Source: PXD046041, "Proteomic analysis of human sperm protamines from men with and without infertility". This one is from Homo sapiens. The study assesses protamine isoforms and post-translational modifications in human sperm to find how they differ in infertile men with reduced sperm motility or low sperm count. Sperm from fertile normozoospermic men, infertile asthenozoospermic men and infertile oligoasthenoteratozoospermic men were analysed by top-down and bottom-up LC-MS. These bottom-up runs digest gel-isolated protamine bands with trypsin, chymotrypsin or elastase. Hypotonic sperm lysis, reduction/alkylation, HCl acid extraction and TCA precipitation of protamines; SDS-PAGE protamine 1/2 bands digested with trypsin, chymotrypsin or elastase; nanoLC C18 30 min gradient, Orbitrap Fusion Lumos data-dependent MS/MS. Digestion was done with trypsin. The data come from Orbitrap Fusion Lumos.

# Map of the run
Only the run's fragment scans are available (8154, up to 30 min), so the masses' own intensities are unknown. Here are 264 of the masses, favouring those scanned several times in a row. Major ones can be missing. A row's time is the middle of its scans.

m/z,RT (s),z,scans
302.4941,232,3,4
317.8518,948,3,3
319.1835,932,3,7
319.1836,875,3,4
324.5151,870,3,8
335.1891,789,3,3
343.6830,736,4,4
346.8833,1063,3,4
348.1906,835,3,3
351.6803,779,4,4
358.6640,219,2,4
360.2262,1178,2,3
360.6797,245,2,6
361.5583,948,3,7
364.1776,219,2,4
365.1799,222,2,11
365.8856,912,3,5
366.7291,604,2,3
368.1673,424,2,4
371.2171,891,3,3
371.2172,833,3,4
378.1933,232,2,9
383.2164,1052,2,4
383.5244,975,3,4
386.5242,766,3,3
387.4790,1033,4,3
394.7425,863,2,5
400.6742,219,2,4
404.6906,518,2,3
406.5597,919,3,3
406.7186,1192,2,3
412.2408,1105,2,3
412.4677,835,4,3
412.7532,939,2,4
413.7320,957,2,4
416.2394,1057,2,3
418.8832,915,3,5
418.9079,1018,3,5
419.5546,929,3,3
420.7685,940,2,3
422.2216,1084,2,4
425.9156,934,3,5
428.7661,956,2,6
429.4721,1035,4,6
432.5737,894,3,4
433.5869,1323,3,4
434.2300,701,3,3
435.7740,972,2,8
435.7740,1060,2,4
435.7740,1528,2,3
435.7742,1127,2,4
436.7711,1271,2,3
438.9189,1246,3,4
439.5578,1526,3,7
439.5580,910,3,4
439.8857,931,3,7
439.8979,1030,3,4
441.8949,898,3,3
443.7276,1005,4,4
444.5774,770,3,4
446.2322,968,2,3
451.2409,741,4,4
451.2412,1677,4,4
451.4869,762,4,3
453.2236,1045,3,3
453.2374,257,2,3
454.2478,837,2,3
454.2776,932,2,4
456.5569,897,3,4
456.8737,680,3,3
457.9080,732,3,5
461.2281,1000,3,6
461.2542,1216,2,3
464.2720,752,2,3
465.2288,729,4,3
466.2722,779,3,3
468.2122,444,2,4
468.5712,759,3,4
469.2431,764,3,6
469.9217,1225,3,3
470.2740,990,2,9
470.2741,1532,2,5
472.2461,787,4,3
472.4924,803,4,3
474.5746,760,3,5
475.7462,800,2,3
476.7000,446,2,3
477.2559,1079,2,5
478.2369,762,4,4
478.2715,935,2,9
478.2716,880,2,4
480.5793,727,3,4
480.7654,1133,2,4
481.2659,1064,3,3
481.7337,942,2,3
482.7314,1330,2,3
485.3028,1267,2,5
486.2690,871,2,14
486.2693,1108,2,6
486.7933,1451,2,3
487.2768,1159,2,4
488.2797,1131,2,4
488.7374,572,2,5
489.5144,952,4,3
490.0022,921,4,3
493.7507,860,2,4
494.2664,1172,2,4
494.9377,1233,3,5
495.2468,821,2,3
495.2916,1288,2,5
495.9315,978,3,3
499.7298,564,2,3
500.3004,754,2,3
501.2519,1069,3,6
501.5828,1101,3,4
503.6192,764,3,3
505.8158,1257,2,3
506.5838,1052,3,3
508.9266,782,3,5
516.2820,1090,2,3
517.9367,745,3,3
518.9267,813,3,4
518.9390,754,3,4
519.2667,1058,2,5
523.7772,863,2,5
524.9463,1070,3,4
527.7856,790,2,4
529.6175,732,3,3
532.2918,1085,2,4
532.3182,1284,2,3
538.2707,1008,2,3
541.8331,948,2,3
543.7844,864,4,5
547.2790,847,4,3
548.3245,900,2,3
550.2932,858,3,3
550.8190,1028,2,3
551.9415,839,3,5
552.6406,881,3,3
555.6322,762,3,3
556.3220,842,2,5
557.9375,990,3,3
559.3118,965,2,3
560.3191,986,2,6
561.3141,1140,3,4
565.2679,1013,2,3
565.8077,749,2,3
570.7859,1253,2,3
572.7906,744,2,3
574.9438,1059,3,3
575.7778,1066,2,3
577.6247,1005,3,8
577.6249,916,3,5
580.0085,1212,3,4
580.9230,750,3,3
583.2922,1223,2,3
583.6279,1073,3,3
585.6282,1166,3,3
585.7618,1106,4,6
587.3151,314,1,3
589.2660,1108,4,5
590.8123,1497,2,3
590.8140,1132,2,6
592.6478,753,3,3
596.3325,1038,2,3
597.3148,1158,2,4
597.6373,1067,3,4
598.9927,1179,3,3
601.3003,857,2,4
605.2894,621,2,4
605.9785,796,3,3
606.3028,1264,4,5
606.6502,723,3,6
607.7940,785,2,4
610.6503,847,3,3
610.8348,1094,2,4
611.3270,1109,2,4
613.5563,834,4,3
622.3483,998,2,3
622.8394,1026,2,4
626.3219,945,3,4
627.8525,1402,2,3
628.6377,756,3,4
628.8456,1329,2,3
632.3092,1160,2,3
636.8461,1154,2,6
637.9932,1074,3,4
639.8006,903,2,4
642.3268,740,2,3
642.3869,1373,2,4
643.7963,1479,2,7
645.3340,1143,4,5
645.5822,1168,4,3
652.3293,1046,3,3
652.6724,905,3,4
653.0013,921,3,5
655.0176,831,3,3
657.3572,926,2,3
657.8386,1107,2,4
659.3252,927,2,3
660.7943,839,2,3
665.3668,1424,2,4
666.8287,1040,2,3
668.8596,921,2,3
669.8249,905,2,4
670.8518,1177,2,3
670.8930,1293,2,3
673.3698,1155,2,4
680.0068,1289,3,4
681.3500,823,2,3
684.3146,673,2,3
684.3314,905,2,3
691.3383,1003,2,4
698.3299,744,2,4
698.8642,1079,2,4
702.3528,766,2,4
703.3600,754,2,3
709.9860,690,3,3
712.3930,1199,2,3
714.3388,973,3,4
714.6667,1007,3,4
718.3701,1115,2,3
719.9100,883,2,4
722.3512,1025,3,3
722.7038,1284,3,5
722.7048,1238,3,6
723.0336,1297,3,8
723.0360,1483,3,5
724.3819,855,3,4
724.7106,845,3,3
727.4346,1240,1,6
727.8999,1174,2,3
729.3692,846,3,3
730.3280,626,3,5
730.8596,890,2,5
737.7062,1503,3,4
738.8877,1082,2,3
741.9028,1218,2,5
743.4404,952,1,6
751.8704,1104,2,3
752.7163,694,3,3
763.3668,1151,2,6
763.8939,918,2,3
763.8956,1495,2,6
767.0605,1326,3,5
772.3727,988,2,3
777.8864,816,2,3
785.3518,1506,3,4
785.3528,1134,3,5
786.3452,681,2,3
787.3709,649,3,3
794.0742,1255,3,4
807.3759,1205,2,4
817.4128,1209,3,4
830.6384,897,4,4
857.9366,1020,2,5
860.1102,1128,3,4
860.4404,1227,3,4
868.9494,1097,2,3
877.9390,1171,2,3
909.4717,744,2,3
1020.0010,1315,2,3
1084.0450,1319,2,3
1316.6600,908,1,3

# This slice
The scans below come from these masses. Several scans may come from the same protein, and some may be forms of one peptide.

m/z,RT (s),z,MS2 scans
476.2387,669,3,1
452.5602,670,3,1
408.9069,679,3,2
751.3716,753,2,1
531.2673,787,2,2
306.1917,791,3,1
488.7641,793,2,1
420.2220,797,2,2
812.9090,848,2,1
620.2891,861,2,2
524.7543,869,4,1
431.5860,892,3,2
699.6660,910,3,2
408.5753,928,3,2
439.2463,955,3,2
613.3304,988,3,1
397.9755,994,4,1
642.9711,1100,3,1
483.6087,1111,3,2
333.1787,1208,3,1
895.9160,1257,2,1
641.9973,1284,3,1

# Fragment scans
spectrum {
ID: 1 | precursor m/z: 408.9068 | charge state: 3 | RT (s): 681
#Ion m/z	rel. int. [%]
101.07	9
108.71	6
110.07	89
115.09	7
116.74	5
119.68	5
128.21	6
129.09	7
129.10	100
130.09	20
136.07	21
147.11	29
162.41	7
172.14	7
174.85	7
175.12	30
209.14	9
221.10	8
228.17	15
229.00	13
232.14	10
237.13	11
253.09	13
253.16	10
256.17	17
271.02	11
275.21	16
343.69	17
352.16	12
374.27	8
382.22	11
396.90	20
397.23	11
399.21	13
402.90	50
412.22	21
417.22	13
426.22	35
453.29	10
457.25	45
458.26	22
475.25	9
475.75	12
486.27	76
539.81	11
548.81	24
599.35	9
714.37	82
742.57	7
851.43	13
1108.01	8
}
Assignments: 147.11 (y1) | 275.21 (y2) | 374.27 (y3) | 256.17 (y4++) | 486.27 (b4) | 599.35 (b5) | 714.37 (b6) | 851.43 (b7) | 426.22 (b7++) | 475.75 (b8++) | 129.10 (y1-H2O) | 130.09 (y1-NH3) | 253.16 (b2-NH3) | 417.22 (b7-H2O++) | 402.90 (parent-H2O+++) | 209.14 (internal HV-CO) | 228.17 (internal VK) | 237.13 (internal HV) | 253.09 (internal DH) | 352.16 (internal DHV) | 110.07 (imm H)
Interpretation: LRSEIDHVKK (confidence 0.99)
Protein: Keratin, type II cytoskeletal 6A (KRT6A, P02538) (or a close relative), a common contaminant

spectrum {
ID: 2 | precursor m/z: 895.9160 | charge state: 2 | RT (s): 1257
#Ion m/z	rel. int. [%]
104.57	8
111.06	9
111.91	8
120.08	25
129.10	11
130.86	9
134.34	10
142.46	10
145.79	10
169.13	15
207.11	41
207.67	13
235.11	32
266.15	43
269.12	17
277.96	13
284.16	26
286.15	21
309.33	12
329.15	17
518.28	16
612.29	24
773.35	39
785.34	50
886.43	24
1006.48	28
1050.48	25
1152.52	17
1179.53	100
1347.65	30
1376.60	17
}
Assignments: 329.15 (y2) | 612.29 (y5) | 1006.48 (y9) | 286.15 (b2) | 785.34 (b7) | 1050.48 (b10) | 1179.53 (b11) | 269.12 (b2-NH3) | 207.11 (internal SF-CO) | 235.11 (internal SF) | 266.15 (internal PPA) | 284.16 (internal PVS) | 120.08 (imm F)
Interpretation: ERPGSEEPPAEPVSFY (confidence 0.90)
Protein: Aminopeptidase B (RNPEP, Q9H4A4)

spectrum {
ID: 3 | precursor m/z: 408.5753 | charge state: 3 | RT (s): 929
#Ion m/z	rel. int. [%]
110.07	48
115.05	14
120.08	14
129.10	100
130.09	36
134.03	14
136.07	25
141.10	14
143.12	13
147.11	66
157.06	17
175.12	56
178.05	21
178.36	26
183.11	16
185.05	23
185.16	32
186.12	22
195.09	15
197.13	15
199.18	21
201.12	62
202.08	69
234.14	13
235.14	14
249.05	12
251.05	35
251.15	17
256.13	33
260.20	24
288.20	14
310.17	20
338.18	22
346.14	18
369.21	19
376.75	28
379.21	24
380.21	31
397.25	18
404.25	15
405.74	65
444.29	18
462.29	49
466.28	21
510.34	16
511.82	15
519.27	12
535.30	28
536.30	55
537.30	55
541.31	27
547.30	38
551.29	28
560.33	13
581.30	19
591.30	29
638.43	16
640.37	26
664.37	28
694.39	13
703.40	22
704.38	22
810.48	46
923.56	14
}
Assignments: 147.11 (y1) | 260.20 (y2) | 397.25 (y3) | 510.34 (y4) | 638.43 (y5) | 810.48 (y7) | 405.74 (y7++) | 923.56 (y8) | 462.29 (y8++) | 511.82 (y9++) | 202.08 (b2) | 129.10 (y1-H2O) | 130.09 (y1-NH3) | 560.33 (y10-NH3++) | 185.05 (b2-NH3) | 110.07 (imm H)
Interpretation: SNVLGDKLHIK (confidence 0.99)
Protein: Myeloid leukemia factor 1 (MLF1, P58340)

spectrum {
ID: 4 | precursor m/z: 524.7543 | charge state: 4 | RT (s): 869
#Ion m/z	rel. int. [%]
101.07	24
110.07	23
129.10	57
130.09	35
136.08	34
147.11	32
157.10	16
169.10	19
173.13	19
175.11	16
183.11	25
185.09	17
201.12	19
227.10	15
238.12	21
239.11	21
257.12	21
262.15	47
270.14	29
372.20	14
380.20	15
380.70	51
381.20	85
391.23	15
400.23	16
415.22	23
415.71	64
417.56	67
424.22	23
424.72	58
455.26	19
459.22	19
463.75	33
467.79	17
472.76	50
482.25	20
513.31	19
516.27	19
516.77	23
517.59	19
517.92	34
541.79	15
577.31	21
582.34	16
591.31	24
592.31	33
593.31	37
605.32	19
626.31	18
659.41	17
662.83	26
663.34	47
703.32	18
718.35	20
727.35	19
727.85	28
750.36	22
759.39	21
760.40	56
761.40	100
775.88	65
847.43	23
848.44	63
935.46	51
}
Assignments: 147.11 (y1) | 659.41 (y6) | 467.79 (y8++) | 605.32 (y10++) | 662.83 (y11++) | 727.35 (y12++) | 775.88 (y13++) | 517.59 (y13+++) | 459.22 (b4) | 129.10 (y1-H2O) | 130.09 (y1-NH3) | 718.35 (y12-H2O++) | 185.09 (b2-H2O) | 175.11 (a2) | 101.07 (imm Q) | 517.92 (y13+++ isotope) | 727.85 (y12++ isotope)
Interpretation: TTQQSPEDC(+57.02)DFKKDGLVK (confidence 0.90)
Protein: Cathelicidin antimicrobial peptide (CAMP, P49913)

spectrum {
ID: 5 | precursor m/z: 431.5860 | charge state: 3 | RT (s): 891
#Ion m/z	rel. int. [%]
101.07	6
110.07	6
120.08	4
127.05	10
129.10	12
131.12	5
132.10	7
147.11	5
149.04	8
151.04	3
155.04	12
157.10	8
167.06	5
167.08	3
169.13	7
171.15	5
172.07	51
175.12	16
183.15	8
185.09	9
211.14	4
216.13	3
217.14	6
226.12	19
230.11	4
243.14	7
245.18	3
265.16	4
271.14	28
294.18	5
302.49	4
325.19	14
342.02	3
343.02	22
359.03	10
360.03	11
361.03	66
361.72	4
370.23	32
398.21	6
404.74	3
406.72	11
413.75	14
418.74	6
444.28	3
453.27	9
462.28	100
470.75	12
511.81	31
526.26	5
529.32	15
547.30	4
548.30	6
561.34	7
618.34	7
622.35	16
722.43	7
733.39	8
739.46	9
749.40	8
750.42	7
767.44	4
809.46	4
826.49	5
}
Assignments: 175.12 (y1) | 529.32 (y4) | 265.16 (y4++) | 739.46 (y6) | 370.23 (y6++) | 826.49 (y7) | 413.75 (y7++) | 462.28 (y8++) | 511.81 (y9++) | 561.34 (y10++) | 172.07 (b2) | 271.14 (b3) | 722.43 (y6-NH3) | 361.72 (y6-NH3++) | 809.46 (y7-NH3) | 404.74 (y7-H2O++) | 155.04 (b2-NH3) | 243.14 (a3) | 157.10 (internal PS-CO) | 167.08 (internal PS-H2O) | 183.15 (internal PL-CO) | 185.09 (internal PS) | 211.14 (internal PL)
Interpretation: GNVVPSPLPTRR (confidence 0.99)
Protein: Calcium-regulated heat-stable protein 1 (CARHSP1, Q9Y2V2)

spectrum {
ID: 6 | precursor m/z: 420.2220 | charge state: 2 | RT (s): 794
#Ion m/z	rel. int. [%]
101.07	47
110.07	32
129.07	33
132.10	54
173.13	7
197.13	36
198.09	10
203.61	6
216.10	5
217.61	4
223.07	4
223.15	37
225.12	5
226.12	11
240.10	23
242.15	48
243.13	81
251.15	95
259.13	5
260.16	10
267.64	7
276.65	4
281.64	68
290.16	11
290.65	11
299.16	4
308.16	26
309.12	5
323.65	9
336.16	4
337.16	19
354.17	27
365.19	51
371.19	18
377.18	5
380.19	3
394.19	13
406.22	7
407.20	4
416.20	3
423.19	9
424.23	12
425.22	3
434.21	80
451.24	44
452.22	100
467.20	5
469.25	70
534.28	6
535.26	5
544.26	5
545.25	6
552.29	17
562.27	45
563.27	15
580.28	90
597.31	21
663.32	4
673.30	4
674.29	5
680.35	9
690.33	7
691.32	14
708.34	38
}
Assignments: 597.31 (y5) | 299.16 (y5++) | 243.13 (b2) | 380.19 (b3) | 580.28 (y5-NH3) | 290.65 (y5-NH3++) | 708.34 (y6-H2O) | 225.12 (b2-H2O) | 101.07 (imm Q) | 110.07 (imm H)
Interpretation: LEHQQGK (confidence 0.40)
Protein: Isoform 7 of XIAP-associated factor 1 (XAF1, Q6GPH4-7), if the peptide is right

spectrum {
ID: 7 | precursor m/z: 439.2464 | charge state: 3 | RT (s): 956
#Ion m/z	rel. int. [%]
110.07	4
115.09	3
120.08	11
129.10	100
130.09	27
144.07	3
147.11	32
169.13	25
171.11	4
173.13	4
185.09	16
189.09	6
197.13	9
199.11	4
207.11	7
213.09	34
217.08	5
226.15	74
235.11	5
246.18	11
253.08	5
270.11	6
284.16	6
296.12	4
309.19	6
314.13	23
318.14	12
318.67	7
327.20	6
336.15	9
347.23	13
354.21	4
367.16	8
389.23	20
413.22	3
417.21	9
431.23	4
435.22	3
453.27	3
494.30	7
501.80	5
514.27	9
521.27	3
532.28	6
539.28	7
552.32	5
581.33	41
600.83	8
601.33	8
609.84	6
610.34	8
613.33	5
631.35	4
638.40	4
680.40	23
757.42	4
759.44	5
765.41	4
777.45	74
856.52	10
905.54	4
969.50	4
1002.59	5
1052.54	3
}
Assignments: 147.11 (y1) | 246.18 (y2) | 347.23 (y3) | 494.30 (y4) | 581.33 (y5) | 680.40 (y6) | 777.45 (y7) | 389.23 (y7++) | 905.54 (y8) | 453.27 (y8++) | 1002.59 (y9) | 501.80 (y9++) | 552.32 (y10++) | 609.84 (y11++) | 213.09 (b2) | 314.13 (b3) | 539.28 (b5) | 318.67 (b6++) | 969.50 (b9) | 129.10 (y1-H2O) | 130.09 (y1-NH3) | 759.44 (y7-H2O) | 600.83 (y11-H2O++) | 296.12 (b3-H2O) | 521.27 (b5-H2O) | 1052.54 (b10-H2O) | 185.09 (a2) | 169.13 (internal PV-CO) | 171.11 (internal TP-CO) | 189.09 (internal DT-CO) | 197.13 (internal PV) | 199.11 (internal TP) | 207.11 (internal SF-CO) | 217.08 (internal DT) | 226.15 (internal PK) | 235.11 (internal SF) | 284.16 (internal PVS) | 309.19 (internal TPK-H2O) | 318.14 (internal SFT-H2O) | 327.20 (internal TPK) | 336.15 (internal SFT) | 435.22 (internal VSFT) | 532.28 (internal PVSFT) | 120.08 (imm F) | 601.33 (y11-H2O++ isotope) | 610.34 (y11++ isotope)
Interpretation: PDTPKPVSFTVK (confidence 0.99)
Protein: Cathelicidin antimicrobial peptide (CAMP, P49913)

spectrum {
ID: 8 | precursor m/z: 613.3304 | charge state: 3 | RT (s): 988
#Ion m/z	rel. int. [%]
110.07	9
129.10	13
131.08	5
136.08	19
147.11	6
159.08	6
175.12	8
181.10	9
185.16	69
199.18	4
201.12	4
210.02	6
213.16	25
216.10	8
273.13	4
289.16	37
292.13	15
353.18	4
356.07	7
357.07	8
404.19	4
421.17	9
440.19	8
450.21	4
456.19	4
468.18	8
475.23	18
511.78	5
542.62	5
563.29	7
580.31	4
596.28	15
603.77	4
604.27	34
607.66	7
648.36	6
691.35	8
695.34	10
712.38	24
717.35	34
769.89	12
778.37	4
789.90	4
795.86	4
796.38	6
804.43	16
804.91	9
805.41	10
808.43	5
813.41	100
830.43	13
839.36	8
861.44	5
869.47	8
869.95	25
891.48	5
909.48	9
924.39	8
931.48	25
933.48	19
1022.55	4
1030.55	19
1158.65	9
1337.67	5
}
Assignments: 175.12 (y1) | 289.16 (y2) | 404.19 (y3) | 475.23 (y4) | 604.27 (y5) | 717.35 (y6) | 830.43 (y7) | 931.48 (y8) | 1030.55 (y9) | 1158.65 (y10) | 648.36 (y11++) | 712.38 (y13++) | 769.89 (y14++) | 813.41 (y15++) | 869.95 (y16++) | 213.16 (b2) | 808.43 (b8) | 804.91 (y15-NH3++) | 861.44 (y16-NH3++) | 185.16 (a2) | 607.66 (parent-NH3+++) | 201.12 (internal LS) | 110.07 (imm H) | 805.41 (y15-NH3++ isotope)
Interpretation: VLSDAGHKVTILEADNR (confidence 0.99)
Protein: L-amino-acid oxidase (IL4I1, Q96RQ9)

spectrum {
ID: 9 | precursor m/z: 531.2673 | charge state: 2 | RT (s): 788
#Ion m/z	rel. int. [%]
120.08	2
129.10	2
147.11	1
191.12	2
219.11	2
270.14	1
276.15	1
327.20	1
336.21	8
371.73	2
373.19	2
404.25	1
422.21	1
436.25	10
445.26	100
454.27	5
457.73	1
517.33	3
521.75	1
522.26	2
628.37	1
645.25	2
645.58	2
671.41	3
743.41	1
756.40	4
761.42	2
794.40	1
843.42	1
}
Assignments: -
Interpretation: unidentified

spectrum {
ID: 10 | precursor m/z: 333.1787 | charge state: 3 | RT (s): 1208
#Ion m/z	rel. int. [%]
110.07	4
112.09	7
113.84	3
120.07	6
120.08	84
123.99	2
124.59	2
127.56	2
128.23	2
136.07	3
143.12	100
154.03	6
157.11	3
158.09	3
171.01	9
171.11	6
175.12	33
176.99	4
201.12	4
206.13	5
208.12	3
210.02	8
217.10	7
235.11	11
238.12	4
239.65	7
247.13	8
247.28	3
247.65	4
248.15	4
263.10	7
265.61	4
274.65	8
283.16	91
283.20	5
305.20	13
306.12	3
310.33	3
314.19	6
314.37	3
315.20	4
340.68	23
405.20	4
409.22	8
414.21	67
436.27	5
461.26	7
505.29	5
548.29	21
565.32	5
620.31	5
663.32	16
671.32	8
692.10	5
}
Assignments: 175.12 (y1) | 239.65 (y3++) | 565.32 (y4) | 283.16 (y4++) | 340.68 (y5++) | 414.21 (y6++) | 171.11 (b2) | 157.11 (y1-H2O) | 158.09 (y1-NH3) | 314.19 (y2-NH3) | 461.26 (y3-NH3) | 548.29 (y4-NH3) | 274.65 (y4-NH3++) | 663.32 (y5-NH3) | 405.20 (y6-H2O++) | 143.12 (a2) | 217.10 (internal SF-H2O) | 235.11 (internal SF) | 263.10 (internal FD) | 112.09 (imm R-NH3) | 120.08 (imm F)
Interpretation: GLFDSFRR (confidence 0.99)
Protein: Biorientation of chromosomes in cell division protein 1-like 2 (BOD1L2, Q8IYS8) (or a close relative)

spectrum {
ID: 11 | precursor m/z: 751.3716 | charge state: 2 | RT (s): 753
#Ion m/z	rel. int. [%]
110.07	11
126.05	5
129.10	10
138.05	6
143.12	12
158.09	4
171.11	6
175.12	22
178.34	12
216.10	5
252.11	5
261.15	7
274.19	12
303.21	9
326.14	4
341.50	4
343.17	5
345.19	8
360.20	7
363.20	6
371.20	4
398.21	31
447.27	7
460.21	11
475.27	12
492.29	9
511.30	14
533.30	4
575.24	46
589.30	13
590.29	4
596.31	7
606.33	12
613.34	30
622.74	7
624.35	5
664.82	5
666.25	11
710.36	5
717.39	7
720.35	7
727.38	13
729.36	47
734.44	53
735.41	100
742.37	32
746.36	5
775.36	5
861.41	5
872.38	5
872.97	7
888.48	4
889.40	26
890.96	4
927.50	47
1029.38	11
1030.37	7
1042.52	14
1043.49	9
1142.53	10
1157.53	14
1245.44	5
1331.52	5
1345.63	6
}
Assignments: 175.12 (y1) | 360.20 (y3) | 613.34 (y6) | 727.38 (y7) | 927.50 (y9) | 1042.52 (y10) | 1157.53 (y11) | 345.19 (b3) | 460.21 (b4) | 575.24 (b5) | 775.36 (b7) | 889.40 (b8) | 1043.49 (b10) | 1142.53 (b11) | 158.09 (y1-NH3) | 343.17 (y3-NH3) | 596.31 (y6-NH3) | 710.36 (y7-NH3) | 872.38 (b8-NH3) | 742.37 (parent-H2O++)
Interpretation: TSRDDSLNPGVQGR (confidence 0.99)
Protein: TP53-target gene 5 protein (TP53TG5, Q9Y2B4)

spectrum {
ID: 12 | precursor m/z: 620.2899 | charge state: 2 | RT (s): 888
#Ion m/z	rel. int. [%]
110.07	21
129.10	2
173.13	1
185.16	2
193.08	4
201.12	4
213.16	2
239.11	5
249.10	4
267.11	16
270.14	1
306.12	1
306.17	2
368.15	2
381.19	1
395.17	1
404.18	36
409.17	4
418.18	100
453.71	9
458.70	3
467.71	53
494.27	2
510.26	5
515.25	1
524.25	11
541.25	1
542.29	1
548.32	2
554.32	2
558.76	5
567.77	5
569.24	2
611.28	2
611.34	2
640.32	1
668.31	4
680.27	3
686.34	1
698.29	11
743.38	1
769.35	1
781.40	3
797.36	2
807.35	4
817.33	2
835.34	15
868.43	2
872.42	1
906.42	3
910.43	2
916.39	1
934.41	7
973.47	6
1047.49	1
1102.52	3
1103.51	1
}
Assignments: 193.08 (y2) | 306.17 (y3) | 542.29 (y5) | 686.34 (y7) | 872.42 (y8) | 973.47 (y9) | 1102.52 (y10) | 267.11 (b2) | 368.15 (b3) | 698.29 (b6) | 835.34 (b7) | 418.18 (b7++) | 934.41 (b8) | 467.71 (b8++) | 1047.49 (b9) | 524.25 (b9++) | 567.77 (b10++) | 249.10 (b2-H2O) | 817.33 (b7-H2O) | 409.17 (b7-H2O++) | 458.70 (b8-H2O++) | 515.25 (b9-H2O++) | 558.76 (b10-H2O++) | 239.11 (a2) | 807.35 (a7) | 906.42 (a8) | 611.28 (parent-H2O++) | 173.13 (internal IS-CO) | 185.16 (internal VI-CO) | 201.12 (internal IS) | 213.16 (internal VI) | 381.19 (internal SGHV) | 110.07 (imm H)
Interpretation: HETWSGHVISS (confidence 0.99)
Protein: Calcium-regulated heat-stable protein 1 (CARHSP1, Q9Y2V2)

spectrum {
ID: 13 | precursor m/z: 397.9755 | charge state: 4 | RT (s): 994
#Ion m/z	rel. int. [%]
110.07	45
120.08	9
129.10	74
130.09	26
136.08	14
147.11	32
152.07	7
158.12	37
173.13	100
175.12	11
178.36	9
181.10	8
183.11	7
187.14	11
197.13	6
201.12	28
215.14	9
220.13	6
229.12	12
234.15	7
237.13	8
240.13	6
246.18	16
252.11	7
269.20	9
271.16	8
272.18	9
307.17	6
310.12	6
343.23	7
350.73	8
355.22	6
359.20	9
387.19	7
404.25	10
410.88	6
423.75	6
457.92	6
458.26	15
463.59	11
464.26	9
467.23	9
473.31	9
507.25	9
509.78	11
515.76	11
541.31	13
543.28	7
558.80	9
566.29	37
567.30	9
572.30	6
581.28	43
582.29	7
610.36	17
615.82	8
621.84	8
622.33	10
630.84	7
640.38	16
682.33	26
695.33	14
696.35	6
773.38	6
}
Assignments: 147.11 (y1) | 246.18 (y2) | 473.31 (y4) | 610.36 (y5) | 355.22 (y6++) | 423.75 (y7++) | 509.78 (y9++) | 630.84 (y11++) | 463.59 (y12+++) | 201.12 (b2) | 458.26 (b4) | 558.80 (b10++) | 615.82 (b11++) | 410.88 (b11+++) | 129.10 (y1-H2O) | 130.09 (y1-NH3) | 621.84 (y11-H2O++) | 622.33 (y11-NH3++) | 183.11 (b2-H2O) | 173.13 (a2) | 237.13 (internal HV) | 252.11 (internal HN) | 310.12 (internal GDH) | 464.26 (internal VHNL) | 110.07 (imm H)
Interpretation: SIKELGDHVHNLVK (confidence 0.99)
Protein: Ferritin, mitochondrial (FTMT, Q8N4E7)

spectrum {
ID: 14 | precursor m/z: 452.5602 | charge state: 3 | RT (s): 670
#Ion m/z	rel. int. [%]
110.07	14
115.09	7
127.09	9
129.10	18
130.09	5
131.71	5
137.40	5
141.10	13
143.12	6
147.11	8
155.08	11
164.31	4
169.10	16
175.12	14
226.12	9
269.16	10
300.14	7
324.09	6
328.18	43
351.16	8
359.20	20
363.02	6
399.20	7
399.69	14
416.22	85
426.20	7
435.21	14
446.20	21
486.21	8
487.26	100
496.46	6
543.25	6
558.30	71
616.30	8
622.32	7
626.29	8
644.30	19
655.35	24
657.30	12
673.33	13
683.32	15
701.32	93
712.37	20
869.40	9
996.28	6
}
Assignments: 175.12 (y1) | 359.20 (y3) | 416.22 (y4) | 487.26 (y5) | 558.30 (y6) | 655.35 (y7) | 328.18 (y7++) | 712.37 (y8) | 446.20 (b4) | 543.25 (b5) | 644.30 (b6) | 701.32 (b7) | 351.16 (b7++) | 399.69 (b8++) | 869.40 (b9) | 435.21 (b9++) | 399.20 (y4-NH3) | 626.29 (b6-H2O) | 683.32 (b7-H2O) | 426.20 (b9-H2O++) | 616.30 (a6) | 673.33 (a7) | 127.09 (internal GP-CO) | 141.10 (internal PA-CO) | 155.08 (internal GP) | 169.10 (internal PA) | 226.12 (internal GPA)
Interpretation: SSRDPTGPAAGPSR (confidence 0.99)
Protein: Ferritin, mitochondrial (FTMT, Q8N4E7)

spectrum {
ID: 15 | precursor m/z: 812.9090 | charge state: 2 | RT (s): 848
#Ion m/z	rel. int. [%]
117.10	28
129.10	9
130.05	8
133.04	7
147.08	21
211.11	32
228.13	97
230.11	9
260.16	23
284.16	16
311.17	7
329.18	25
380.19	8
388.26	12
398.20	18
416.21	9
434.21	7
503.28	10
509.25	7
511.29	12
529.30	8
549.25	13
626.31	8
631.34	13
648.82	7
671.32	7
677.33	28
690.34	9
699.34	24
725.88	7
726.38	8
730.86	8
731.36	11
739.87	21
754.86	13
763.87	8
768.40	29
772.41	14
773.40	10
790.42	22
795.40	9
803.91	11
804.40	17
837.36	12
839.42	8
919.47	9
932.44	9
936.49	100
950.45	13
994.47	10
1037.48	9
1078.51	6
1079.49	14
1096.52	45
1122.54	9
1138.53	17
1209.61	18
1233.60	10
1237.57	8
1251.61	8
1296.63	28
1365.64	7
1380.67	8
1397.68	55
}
Assignments: -
Interpretation: unassigned

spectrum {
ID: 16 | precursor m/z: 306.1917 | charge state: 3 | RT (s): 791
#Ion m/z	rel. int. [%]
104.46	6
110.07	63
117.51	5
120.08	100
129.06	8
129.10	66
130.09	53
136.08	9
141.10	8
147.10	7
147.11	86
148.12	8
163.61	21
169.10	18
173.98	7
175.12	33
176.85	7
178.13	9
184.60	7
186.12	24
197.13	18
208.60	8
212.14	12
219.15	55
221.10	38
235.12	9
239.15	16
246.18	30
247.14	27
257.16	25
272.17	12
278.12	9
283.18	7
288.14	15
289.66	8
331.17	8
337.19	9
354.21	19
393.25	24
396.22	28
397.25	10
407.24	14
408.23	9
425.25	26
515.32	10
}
Assignments: 147.11 (y1) | 246.18 (y2) | 393.25 (y3) | 197.13 (y3++) | 186.12 (b2) | 257.16 (b3) | 354.21 (b4) | 425.25 (b5) | 129.10 (y1-H2O) | 130.09 (y1-NH3) | 169.10 (b2-NH3) | 239.15 (b3-H2O) | 120.08 (b3-H2O++) | 337.19 (b4-NH3) | 407.24 (b5-H2O) | 408.23 (b5-NH3) | 397.25 (a5) | 219.15 (internal VF-CO) | 247.14 (internal VF) | 148.12 (y1 isotope)
Interpretation: GKAPAVFVK (confidence 0.99)
Protein: Lipoprotein lipase (LPL, P06858)

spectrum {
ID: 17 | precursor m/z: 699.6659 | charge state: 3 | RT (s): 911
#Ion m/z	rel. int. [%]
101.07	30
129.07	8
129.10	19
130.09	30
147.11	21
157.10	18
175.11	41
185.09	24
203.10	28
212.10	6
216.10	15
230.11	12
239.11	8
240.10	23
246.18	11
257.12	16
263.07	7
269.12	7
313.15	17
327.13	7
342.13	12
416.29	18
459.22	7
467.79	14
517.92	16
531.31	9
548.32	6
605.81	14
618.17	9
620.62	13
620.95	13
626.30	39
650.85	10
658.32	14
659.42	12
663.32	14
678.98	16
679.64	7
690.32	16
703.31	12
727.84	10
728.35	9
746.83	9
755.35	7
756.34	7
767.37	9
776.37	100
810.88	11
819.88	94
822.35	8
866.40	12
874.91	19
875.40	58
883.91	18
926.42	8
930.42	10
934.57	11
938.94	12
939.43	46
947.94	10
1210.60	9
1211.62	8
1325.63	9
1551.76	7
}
Assignments: -
Interpretation: no peptide assigned

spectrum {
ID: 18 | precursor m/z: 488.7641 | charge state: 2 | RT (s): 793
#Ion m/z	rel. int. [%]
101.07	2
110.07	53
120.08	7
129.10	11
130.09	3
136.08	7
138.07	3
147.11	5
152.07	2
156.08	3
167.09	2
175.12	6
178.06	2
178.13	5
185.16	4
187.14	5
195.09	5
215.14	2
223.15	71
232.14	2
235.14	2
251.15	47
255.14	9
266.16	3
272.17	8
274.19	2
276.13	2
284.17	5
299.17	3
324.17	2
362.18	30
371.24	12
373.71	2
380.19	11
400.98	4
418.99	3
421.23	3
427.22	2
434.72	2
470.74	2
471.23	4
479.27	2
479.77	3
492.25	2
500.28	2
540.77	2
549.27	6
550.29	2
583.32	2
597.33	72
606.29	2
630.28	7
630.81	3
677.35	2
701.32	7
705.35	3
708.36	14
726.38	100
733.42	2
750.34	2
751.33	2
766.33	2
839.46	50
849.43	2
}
Assignments: 175.12 (y1) | 272.17 (y2) | 371.24 (y3) | 500.28 (y4) | 597.33 (y5) | 299.17 (y5++) | 726.38 (y6) | 839.46 (y7) | 251.15 (b2) | 380.19 (b3) | 606.29 (b5) | 705.35 (b6) | 255.14 (y2-NH3) | 708.36 (y6-H2O) | 362.18 (b3-H2O) | 223.15 (a2) | 677.35 (a6) | 110.07 (imm H)
Interpretation: HIEPEVPR (confidence 0.99)
Protein: TP53-target gene 5 protein (TP53TG5, Q9Y2B4)

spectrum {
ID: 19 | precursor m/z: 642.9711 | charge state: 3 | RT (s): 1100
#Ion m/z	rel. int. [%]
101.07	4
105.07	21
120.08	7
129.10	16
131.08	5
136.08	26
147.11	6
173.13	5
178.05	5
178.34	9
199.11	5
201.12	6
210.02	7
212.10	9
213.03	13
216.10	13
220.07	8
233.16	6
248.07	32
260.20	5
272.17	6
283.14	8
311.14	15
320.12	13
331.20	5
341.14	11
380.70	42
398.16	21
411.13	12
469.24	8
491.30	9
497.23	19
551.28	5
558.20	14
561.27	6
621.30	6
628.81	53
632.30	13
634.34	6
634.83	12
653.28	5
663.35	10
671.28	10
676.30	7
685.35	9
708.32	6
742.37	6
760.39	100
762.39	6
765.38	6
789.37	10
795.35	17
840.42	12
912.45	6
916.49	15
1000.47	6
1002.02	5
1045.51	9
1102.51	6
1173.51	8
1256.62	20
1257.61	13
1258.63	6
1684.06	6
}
Assignments: 147.11 (y1) | 491.30 (y4) | 663.35 (y6) | 760.39 (y7) | 380.70 (y7++) | 916.49 (y9) | 1045.51 (y10) | 1256.62 (y12) | 628.81 (y12++) | 685.35 (y13++) | 840.42 (y15++) | 248.07 (b2) | 411.13 (b3) | 558.20 (b4) | 671.28 (b5) | 129.10 (y1-H2O) | 742.37 (y7-H2O) | 653.28 (b5-H2O) | 220.07 (a2) | 212.10 (internal PN) | 283.14 (internal YF-CO) | 311.14 (internal YF) | 341.14 (internal PNE) | 398.16 (internal PNEG) | 497.23 (internal PNEGV) | 120.08 (imm F) | 136.08 (imm Y)
Interpretation: SC(+57.02)YFIPNEGVPGDSTRK (confidence 0.99)
Protein: Beta-microseminoprotein (MSMB, P08118)

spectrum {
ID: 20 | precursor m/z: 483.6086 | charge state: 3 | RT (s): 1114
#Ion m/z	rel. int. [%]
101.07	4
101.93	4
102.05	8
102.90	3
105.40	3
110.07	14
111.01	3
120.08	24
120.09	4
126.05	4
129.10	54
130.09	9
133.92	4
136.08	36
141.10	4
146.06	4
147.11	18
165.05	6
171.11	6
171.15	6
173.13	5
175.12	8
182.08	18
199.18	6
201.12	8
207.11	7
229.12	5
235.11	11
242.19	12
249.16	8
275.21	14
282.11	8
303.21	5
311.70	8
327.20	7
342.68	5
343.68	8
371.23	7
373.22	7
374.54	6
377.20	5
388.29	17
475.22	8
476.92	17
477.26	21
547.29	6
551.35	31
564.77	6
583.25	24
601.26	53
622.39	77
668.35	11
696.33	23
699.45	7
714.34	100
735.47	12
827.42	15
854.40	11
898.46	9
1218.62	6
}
Assignments: 147.11 (y1) | 275.21 (y2) | 388.29 (y3) | 551.35 (y4) | 622.39 (y5) | 311.70 (y5++) | 735.47 (y6) | 601.26 (b5) | 714.34 (b6) | 827.42 (b7) | 898.46 (b8) | 129.10 (y1-H2O) | 130.09 (y1-NH3) | 235.11 (b4-NH3++) | 583.25 (b5-H2O) | 696.33 (b6-H2O) | 102.05 (a1) | 201.12 (internal DL-CO) | 229.12 (internal DL) | 242.19 (internal LK) | 136.08 (imm Y)
Interpretation: EERADLIAYLKK (confidence 0.99)
Protein: Cytochrome c (CYCS, P99999)

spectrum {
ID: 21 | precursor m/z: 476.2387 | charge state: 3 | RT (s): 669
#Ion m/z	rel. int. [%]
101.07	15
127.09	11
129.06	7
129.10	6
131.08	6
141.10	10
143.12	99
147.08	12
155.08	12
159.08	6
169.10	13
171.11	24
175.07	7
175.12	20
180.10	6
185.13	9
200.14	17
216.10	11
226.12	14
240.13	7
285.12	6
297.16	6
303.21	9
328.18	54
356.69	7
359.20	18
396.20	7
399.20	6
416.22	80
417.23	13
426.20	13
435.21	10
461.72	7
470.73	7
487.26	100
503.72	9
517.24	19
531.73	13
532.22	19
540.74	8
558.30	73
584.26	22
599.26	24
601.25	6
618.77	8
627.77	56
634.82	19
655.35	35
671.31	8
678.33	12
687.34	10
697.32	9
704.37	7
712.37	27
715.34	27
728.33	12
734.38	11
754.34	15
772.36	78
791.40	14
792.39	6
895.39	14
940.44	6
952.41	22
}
Against scan 14, this peptide measures about 71.04 Da heavier. The peaks in common include scan 14's y1, y3, y4, y5, y6, y7, y7++ and y8. Shifted by that mass, divided by the ion's charge: that scan's b4 to 517.24 (b5 here), b6 to 715.34 (b7 here), b7 to 772.36 (b8 here), b8++ to 435.21 (b9++ here), b9 to 940.44 (b10 here).
Assignments: 175.12 (y1) | 359.20 (y3) | 180.10 (y3++) | 416.22 (y4) | 487.26 (y5) | 558.30 (y6) | 655.35 (y7) | 328.18 (y7++) | 712.37 (y8) | 356.69 (y8++) | 634.82 (y13++) | 678.33 (y14++) | 159.08 (b2) | 517.24 (b5) | 715.34 (b7) | 772.36 (b8) | 435.21 (b9++) | 940.44 (b10) | 470.73 (b10++) | 399.20 (y4-NH3) | 697.32 (b7-H2O) | 754.34 (b8-H2O) | 426.20 (b9-H2O++) | 461.72 (b10-H2O++) | 131.08 (a2) | 687.34 (a7) | 101.07 (internal AG-CO) | 127.09 (internal GP-CO) | 129.06 (internal AG) | 141.10 (internal PA-CO) | 147.08 (internal SS-CO) | 155.08 (internal GP) | 169.10 (internal PA) | 175.07 (internal SS) | 226.12 (internal GPA) | 240.13 (internal PAA) | 297.16 (internal GPAA)
Interpretation: ASSRDPTGPAAGPSR (confidence 0.99)
Protein: Ferritin, mitochondrial (FTMT, Q8N4E7)

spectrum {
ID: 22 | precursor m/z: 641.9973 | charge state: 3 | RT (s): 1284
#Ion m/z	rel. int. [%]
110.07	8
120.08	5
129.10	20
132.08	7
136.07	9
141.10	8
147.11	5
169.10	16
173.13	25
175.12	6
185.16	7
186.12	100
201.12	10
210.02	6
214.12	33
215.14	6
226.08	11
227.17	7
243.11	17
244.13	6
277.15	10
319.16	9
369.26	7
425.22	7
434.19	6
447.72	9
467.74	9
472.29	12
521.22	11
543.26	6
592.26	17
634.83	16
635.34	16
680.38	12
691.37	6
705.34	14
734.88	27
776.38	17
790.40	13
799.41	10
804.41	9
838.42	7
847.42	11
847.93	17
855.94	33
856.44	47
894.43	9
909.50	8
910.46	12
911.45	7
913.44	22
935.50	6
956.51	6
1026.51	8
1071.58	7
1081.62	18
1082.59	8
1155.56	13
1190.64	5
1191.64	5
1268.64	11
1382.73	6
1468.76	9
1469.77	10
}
Assignments: 319.16 (y3) | 434.19 (y4) | 521.22 (y5) | 592.26 (y6) | 705.34 (y7) | 776.38 (y8) | 913.44 (y9) | 1026.51 (y10) | 1155.56 (y11) | 1268.64 (y12) | 634.83 (y12++) | 691.37 (y13++) | 1468.76 (y14) | 734.88 (y14++) | 855.94 (y16++) | 214.12 (b2) | 543.26 (b5) | 790.40 (y15-NH3++) | 847.42 (y16-NH3++) | 186.12 (a2) | 173.13 (internal SL-CO) | 201.12 (internal SL) | 227.17 (internal LL) | 243.11 (internal NQ) | 244.13 (internal DK) | 110.07 (imm H) | 847.93 (y16-NH3++ isotope) | 856.44 (y16++ isotope) | 1469.77 (y14 isotope)
Interpretation: NVNQSLLELHALASDKGD (confidence 0.99)
Protein: Ferritin, mitochondrial (FTMT, Q8N4E7)

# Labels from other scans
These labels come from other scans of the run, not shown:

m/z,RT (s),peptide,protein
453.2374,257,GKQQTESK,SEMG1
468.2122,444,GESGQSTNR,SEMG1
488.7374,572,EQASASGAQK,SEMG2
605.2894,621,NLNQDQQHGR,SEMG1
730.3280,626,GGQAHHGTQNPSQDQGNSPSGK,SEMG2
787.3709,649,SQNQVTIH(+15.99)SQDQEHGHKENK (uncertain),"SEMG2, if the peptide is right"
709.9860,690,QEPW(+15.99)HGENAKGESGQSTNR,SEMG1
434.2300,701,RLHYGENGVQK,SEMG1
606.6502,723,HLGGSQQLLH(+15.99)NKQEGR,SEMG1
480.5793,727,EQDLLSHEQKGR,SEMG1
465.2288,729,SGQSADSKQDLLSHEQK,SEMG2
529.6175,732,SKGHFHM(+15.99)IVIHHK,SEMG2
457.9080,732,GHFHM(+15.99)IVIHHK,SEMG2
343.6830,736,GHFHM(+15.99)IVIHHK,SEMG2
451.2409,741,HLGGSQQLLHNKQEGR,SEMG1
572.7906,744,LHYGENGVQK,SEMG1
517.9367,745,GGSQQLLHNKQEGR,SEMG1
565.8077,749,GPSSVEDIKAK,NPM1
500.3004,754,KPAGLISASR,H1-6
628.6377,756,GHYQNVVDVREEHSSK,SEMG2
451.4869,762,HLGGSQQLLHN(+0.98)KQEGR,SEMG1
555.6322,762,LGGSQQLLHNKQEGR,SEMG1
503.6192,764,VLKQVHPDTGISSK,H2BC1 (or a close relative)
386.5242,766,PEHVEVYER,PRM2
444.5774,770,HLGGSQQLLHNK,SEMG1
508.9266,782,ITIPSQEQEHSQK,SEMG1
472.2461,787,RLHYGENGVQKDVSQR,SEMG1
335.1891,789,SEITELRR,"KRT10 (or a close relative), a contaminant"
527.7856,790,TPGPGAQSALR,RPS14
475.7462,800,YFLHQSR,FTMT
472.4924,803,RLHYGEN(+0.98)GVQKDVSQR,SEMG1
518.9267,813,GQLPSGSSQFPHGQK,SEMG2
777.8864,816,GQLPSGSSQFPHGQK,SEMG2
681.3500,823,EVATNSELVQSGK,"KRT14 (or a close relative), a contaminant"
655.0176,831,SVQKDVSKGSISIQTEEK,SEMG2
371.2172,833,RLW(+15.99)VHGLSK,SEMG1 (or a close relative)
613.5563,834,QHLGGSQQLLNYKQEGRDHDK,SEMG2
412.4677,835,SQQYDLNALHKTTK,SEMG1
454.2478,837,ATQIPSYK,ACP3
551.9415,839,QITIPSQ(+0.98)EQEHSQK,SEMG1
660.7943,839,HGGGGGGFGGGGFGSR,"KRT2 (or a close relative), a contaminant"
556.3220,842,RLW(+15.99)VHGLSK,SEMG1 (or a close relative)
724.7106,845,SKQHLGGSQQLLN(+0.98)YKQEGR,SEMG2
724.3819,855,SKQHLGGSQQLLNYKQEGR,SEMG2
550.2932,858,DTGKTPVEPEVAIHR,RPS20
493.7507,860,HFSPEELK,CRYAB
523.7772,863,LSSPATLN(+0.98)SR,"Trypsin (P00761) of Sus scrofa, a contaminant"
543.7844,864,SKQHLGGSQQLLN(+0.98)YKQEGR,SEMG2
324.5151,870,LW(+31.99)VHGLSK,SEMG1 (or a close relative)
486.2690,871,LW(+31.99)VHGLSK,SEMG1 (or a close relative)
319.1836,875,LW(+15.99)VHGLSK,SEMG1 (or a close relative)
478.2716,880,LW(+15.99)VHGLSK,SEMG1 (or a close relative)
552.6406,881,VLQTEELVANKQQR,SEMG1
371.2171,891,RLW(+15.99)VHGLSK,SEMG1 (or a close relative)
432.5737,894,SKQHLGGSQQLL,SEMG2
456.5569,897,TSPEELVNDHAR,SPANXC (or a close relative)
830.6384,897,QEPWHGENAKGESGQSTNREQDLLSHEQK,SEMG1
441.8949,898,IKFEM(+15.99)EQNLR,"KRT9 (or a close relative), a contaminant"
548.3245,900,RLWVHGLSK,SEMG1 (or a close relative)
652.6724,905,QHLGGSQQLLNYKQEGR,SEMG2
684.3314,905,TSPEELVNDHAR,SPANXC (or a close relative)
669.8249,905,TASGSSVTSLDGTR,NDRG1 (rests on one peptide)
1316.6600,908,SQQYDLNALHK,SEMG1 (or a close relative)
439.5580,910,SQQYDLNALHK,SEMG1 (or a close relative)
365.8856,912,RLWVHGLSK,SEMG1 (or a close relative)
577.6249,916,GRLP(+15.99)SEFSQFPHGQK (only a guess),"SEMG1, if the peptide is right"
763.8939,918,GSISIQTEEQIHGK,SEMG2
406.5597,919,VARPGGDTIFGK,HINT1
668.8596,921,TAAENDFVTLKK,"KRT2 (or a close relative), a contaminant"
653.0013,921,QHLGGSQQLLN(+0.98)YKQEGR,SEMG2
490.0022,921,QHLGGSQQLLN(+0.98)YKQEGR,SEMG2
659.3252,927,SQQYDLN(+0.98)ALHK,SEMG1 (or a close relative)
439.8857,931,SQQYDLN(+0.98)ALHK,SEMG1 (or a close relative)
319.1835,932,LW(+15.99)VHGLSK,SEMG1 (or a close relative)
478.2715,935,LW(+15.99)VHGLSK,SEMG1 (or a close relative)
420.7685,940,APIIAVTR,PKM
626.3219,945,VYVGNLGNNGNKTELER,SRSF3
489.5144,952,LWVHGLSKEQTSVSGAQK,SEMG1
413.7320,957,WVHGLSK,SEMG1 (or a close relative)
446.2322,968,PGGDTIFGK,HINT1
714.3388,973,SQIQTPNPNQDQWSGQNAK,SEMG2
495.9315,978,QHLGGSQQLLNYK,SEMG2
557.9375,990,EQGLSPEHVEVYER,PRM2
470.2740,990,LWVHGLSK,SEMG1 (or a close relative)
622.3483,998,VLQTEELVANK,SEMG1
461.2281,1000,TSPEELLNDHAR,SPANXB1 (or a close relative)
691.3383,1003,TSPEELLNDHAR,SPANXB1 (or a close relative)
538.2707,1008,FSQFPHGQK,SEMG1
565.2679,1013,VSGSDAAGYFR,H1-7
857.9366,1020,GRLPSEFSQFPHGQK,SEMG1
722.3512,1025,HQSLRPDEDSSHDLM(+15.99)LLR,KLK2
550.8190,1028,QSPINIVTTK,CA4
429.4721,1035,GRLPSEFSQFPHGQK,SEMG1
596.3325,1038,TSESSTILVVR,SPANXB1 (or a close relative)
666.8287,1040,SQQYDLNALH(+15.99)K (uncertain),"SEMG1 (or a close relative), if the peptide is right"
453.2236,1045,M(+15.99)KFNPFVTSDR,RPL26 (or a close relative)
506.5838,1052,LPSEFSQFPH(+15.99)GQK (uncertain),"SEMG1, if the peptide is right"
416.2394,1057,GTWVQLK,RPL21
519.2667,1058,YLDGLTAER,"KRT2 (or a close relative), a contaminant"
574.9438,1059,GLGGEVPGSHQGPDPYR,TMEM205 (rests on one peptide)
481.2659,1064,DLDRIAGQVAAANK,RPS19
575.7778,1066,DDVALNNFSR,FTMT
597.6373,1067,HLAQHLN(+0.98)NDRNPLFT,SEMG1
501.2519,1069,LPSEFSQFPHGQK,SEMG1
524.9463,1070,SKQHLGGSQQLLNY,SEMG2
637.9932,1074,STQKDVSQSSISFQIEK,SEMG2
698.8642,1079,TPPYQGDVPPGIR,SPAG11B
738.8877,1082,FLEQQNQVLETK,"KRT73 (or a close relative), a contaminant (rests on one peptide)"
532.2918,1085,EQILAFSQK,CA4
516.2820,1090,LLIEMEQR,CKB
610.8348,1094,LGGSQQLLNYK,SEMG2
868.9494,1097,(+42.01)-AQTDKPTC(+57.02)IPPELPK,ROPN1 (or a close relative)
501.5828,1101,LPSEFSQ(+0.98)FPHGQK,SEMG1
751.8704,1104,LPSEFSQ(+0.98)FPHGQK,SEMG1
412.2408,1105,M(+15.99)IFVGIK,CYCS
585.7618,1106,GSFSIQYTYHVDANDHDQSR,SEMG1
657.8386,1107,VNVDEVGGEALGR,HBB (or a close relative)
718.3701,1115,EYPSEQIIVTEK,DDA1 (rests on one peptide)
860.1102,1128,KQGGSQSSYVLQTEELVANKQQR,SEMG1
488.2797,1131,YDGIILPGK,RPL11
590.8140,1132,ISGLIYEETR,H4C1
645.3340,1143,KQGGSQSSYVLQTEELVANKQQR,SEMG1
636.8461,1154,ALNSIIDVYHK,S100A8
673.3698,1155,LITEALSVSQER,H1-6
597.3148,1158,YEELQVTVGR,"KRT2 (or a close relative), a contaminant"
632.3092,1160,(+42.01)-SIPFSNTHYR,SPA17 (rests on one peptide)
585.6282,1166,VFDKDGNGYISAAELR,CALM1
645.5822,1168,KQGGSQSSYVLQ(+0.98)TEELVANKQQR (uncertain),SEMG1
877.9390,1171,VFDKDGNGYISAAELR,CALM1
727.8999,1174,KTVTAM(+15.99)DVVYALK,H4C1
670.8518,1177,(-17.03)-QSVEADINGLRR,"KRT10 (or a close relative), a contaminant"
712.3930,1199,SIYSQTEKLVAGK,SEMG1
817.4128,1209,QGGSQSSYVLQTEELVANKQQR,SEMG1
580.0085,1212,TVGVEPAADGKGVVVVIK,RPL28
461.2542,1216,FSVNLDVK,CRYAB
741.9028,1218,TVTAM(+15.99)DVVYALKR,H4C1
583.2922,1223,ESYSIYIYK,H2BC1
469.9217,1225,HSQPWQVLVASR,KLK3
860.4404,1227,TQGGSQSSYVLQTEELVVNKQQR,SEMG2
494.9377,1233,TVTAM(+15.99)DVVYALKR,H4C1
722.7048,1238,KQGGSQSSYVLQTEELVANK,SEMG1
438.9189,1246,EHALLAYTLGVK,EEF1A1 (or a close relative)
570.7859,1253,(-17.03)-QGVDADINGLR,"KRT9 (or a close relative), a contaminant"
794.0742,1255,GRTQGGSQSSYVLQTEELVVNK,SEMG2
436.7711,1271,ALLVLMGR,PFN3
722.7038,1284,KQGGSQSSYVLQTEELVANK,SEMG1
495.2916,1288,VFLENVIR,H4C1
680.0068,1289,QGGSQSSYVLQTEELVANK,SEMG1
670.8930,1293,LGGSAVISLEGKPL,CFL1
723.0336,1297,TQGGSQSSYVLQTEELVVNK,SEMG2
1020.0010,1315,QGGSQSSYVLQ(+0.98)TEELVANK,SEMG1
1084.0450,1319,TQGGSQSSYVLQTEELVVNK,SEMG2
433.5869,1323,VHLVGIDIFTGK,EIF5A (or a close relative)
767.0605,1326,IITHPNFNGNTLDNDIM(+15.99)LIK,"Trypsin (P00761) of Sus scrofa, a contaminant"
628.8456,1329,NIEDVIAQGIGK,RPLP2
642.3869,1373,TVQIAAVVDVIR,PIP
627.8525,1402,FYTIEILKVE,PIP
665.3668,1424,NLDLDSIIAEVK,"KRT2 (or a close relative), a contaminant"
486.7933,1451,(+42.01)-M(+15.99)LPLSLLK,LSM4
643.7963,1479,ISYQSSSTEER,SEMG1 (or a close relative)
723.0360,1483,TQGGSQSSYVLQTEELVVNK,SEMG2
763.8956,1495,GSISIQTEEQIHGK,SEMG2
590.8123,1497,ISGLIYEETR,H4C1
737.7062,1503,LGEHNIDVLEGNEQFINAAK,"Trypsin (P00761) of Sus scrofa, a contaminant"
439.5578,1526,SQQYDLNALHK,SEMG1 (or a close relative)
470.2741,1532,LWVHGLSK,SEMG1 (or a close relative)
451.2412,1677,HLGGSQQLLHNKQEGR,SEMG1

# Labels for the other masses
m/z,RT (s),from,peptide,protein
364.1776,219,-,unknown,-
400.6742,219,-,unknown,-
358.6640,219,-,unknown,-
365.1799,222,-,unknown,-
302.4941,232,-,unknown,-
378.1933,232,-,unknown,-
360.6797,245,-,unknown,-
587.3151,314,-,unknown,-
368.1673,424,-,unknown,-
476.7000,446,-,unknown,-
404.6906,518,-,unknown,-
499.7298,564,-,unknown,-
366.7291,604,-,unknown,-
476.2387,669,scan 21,ASSRDPTGPAAGPSR,FTMT
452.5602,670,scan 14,SSRDPTGPAAGPSR,FTMT
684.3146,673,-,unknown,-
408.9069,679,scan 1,LRSEIDHVKK,"KRT6A (or a close relative), a contaminant"
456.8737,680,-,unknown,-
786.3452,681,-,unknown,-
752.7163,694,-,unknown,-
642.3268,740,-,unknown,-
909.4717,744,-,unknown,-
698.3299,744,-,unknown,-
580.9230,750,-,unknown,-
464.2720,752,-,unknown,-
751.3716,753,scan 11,TSRDDSLNPGVQGR,TP53TG5
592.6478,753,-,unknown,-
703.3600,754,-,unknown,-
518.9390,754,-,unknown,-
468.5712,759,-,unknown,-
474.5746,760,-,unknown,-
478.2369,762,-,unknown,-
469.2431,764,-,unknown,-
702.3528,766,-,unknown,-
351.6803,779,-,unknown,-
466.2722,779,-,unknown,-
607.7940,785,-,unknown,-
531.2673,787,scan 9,unknown,-
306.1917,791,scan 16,GKAPAVFVK,LPL
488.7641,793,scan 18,HIEPEVPR,TP53TG5
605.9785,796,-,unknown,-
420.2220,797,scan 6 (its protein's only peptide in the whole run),LEHQQGK (only a guess),"XAF1, if the peptide is right (rests on one peptide)"
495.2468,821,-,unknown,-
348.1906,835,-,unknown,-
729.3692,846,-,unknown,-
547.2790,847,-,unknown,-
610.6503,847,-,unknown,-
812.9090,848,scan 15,unknown,-
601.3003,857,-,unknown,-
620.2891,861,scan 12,HETWSGHVISS,CARHSP1
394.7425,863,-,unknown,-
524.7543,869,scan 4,TTQQSPEDC(+57.02)DFKKDGLVK,CAMP
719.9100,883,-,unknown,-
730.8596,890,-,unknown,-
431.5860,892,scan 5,GNVVPSPLPTRR,CARHSP1
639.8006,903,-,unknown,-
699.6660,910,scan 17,unknown,-
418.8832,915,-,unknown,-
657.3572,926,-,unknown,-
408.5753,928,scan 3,SNVLGDKLHIK,MLF1
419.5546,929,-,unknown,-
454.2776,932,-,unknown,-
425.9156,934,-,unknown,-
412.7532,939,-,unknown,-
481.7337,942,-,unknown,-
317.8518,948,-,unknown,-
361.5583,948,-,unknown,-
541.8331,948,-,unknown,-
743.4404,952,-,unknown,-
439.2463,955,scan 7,PDTPKPVSFTVK,CAMP
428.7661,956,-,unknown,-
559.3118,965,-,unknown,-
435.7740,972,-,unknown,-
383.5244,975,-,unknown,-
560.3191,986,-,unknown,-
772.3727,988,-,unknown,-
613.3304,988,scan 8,VLSDAGHKVTILEADNR,IL4I1
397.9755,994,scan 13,SIKELGDHVHNLVK,FTMT
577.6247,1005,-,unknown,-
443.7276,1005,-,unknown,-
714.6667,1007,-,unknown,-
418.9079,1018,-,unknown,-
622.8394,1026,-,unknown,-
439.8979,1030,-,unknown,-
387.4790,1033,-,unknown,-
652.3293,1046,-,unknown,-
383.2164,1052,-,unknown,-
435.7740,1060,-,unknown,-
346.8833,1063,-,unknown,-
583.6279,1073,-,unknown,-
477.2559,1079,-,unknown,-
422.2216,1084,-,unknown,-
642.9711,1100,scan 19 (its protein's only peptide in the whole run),SC(+57.02)YFIPNEGVPGDSTRK,MSMB (rests on one peptide)
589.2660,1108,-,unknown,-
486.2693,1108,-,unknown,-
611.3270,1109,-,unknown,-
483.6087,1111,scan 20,EERADLIAYLKK,CYCS
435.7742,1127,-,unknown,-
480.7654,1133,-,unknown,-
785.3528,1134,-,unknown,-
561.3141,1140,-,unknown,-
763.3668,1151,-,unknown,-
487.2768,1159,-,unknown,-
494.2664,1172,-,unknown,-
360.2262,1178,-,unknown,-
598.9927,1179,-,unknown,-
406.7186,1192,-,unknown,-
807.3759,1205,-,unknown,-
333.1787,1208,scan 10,GLFDSFRR,BOD1L2 (or a close relative)
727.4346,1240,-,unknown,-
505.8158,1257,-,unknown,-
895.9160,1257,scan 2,ERPGSEEPPAEPVSFY,RNPEP
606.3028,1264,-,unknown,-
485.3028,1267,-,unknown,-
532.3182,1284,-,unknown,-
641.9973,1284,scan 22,NVNQSLLELHALASDKGD,FTMT
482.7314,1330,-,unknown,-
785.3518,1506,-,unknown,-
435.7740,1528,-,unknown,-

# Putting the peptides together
- Scans 4 and 7: 2 peptides of Cathelicidin antimicrobial peptide (CAMP, P49913). These scans cover residues 71-82 and 89-106 of its 170 residues.
- Scans 5 and 12: 2 peptides of Calcium-regulated heat-stable protein 1 (CARHSP1, Q9Y2V2). These scans cover residues 36-47 and 137-147 of its 147 residues.
- Scans 11 and 18: 2 peptides of TP53-target gene 5 protein (TP53TG5, Q9Y2B4). These scans cover residues 154-175 of its 290 residues.
- Scans 13, 14, 21 and 22: 4 peptides of Ferritin, mitochondrial (FTMT, Q8N4E7). These scans cover residues 53-67, 169-186 and 204-217 of its 242 residues.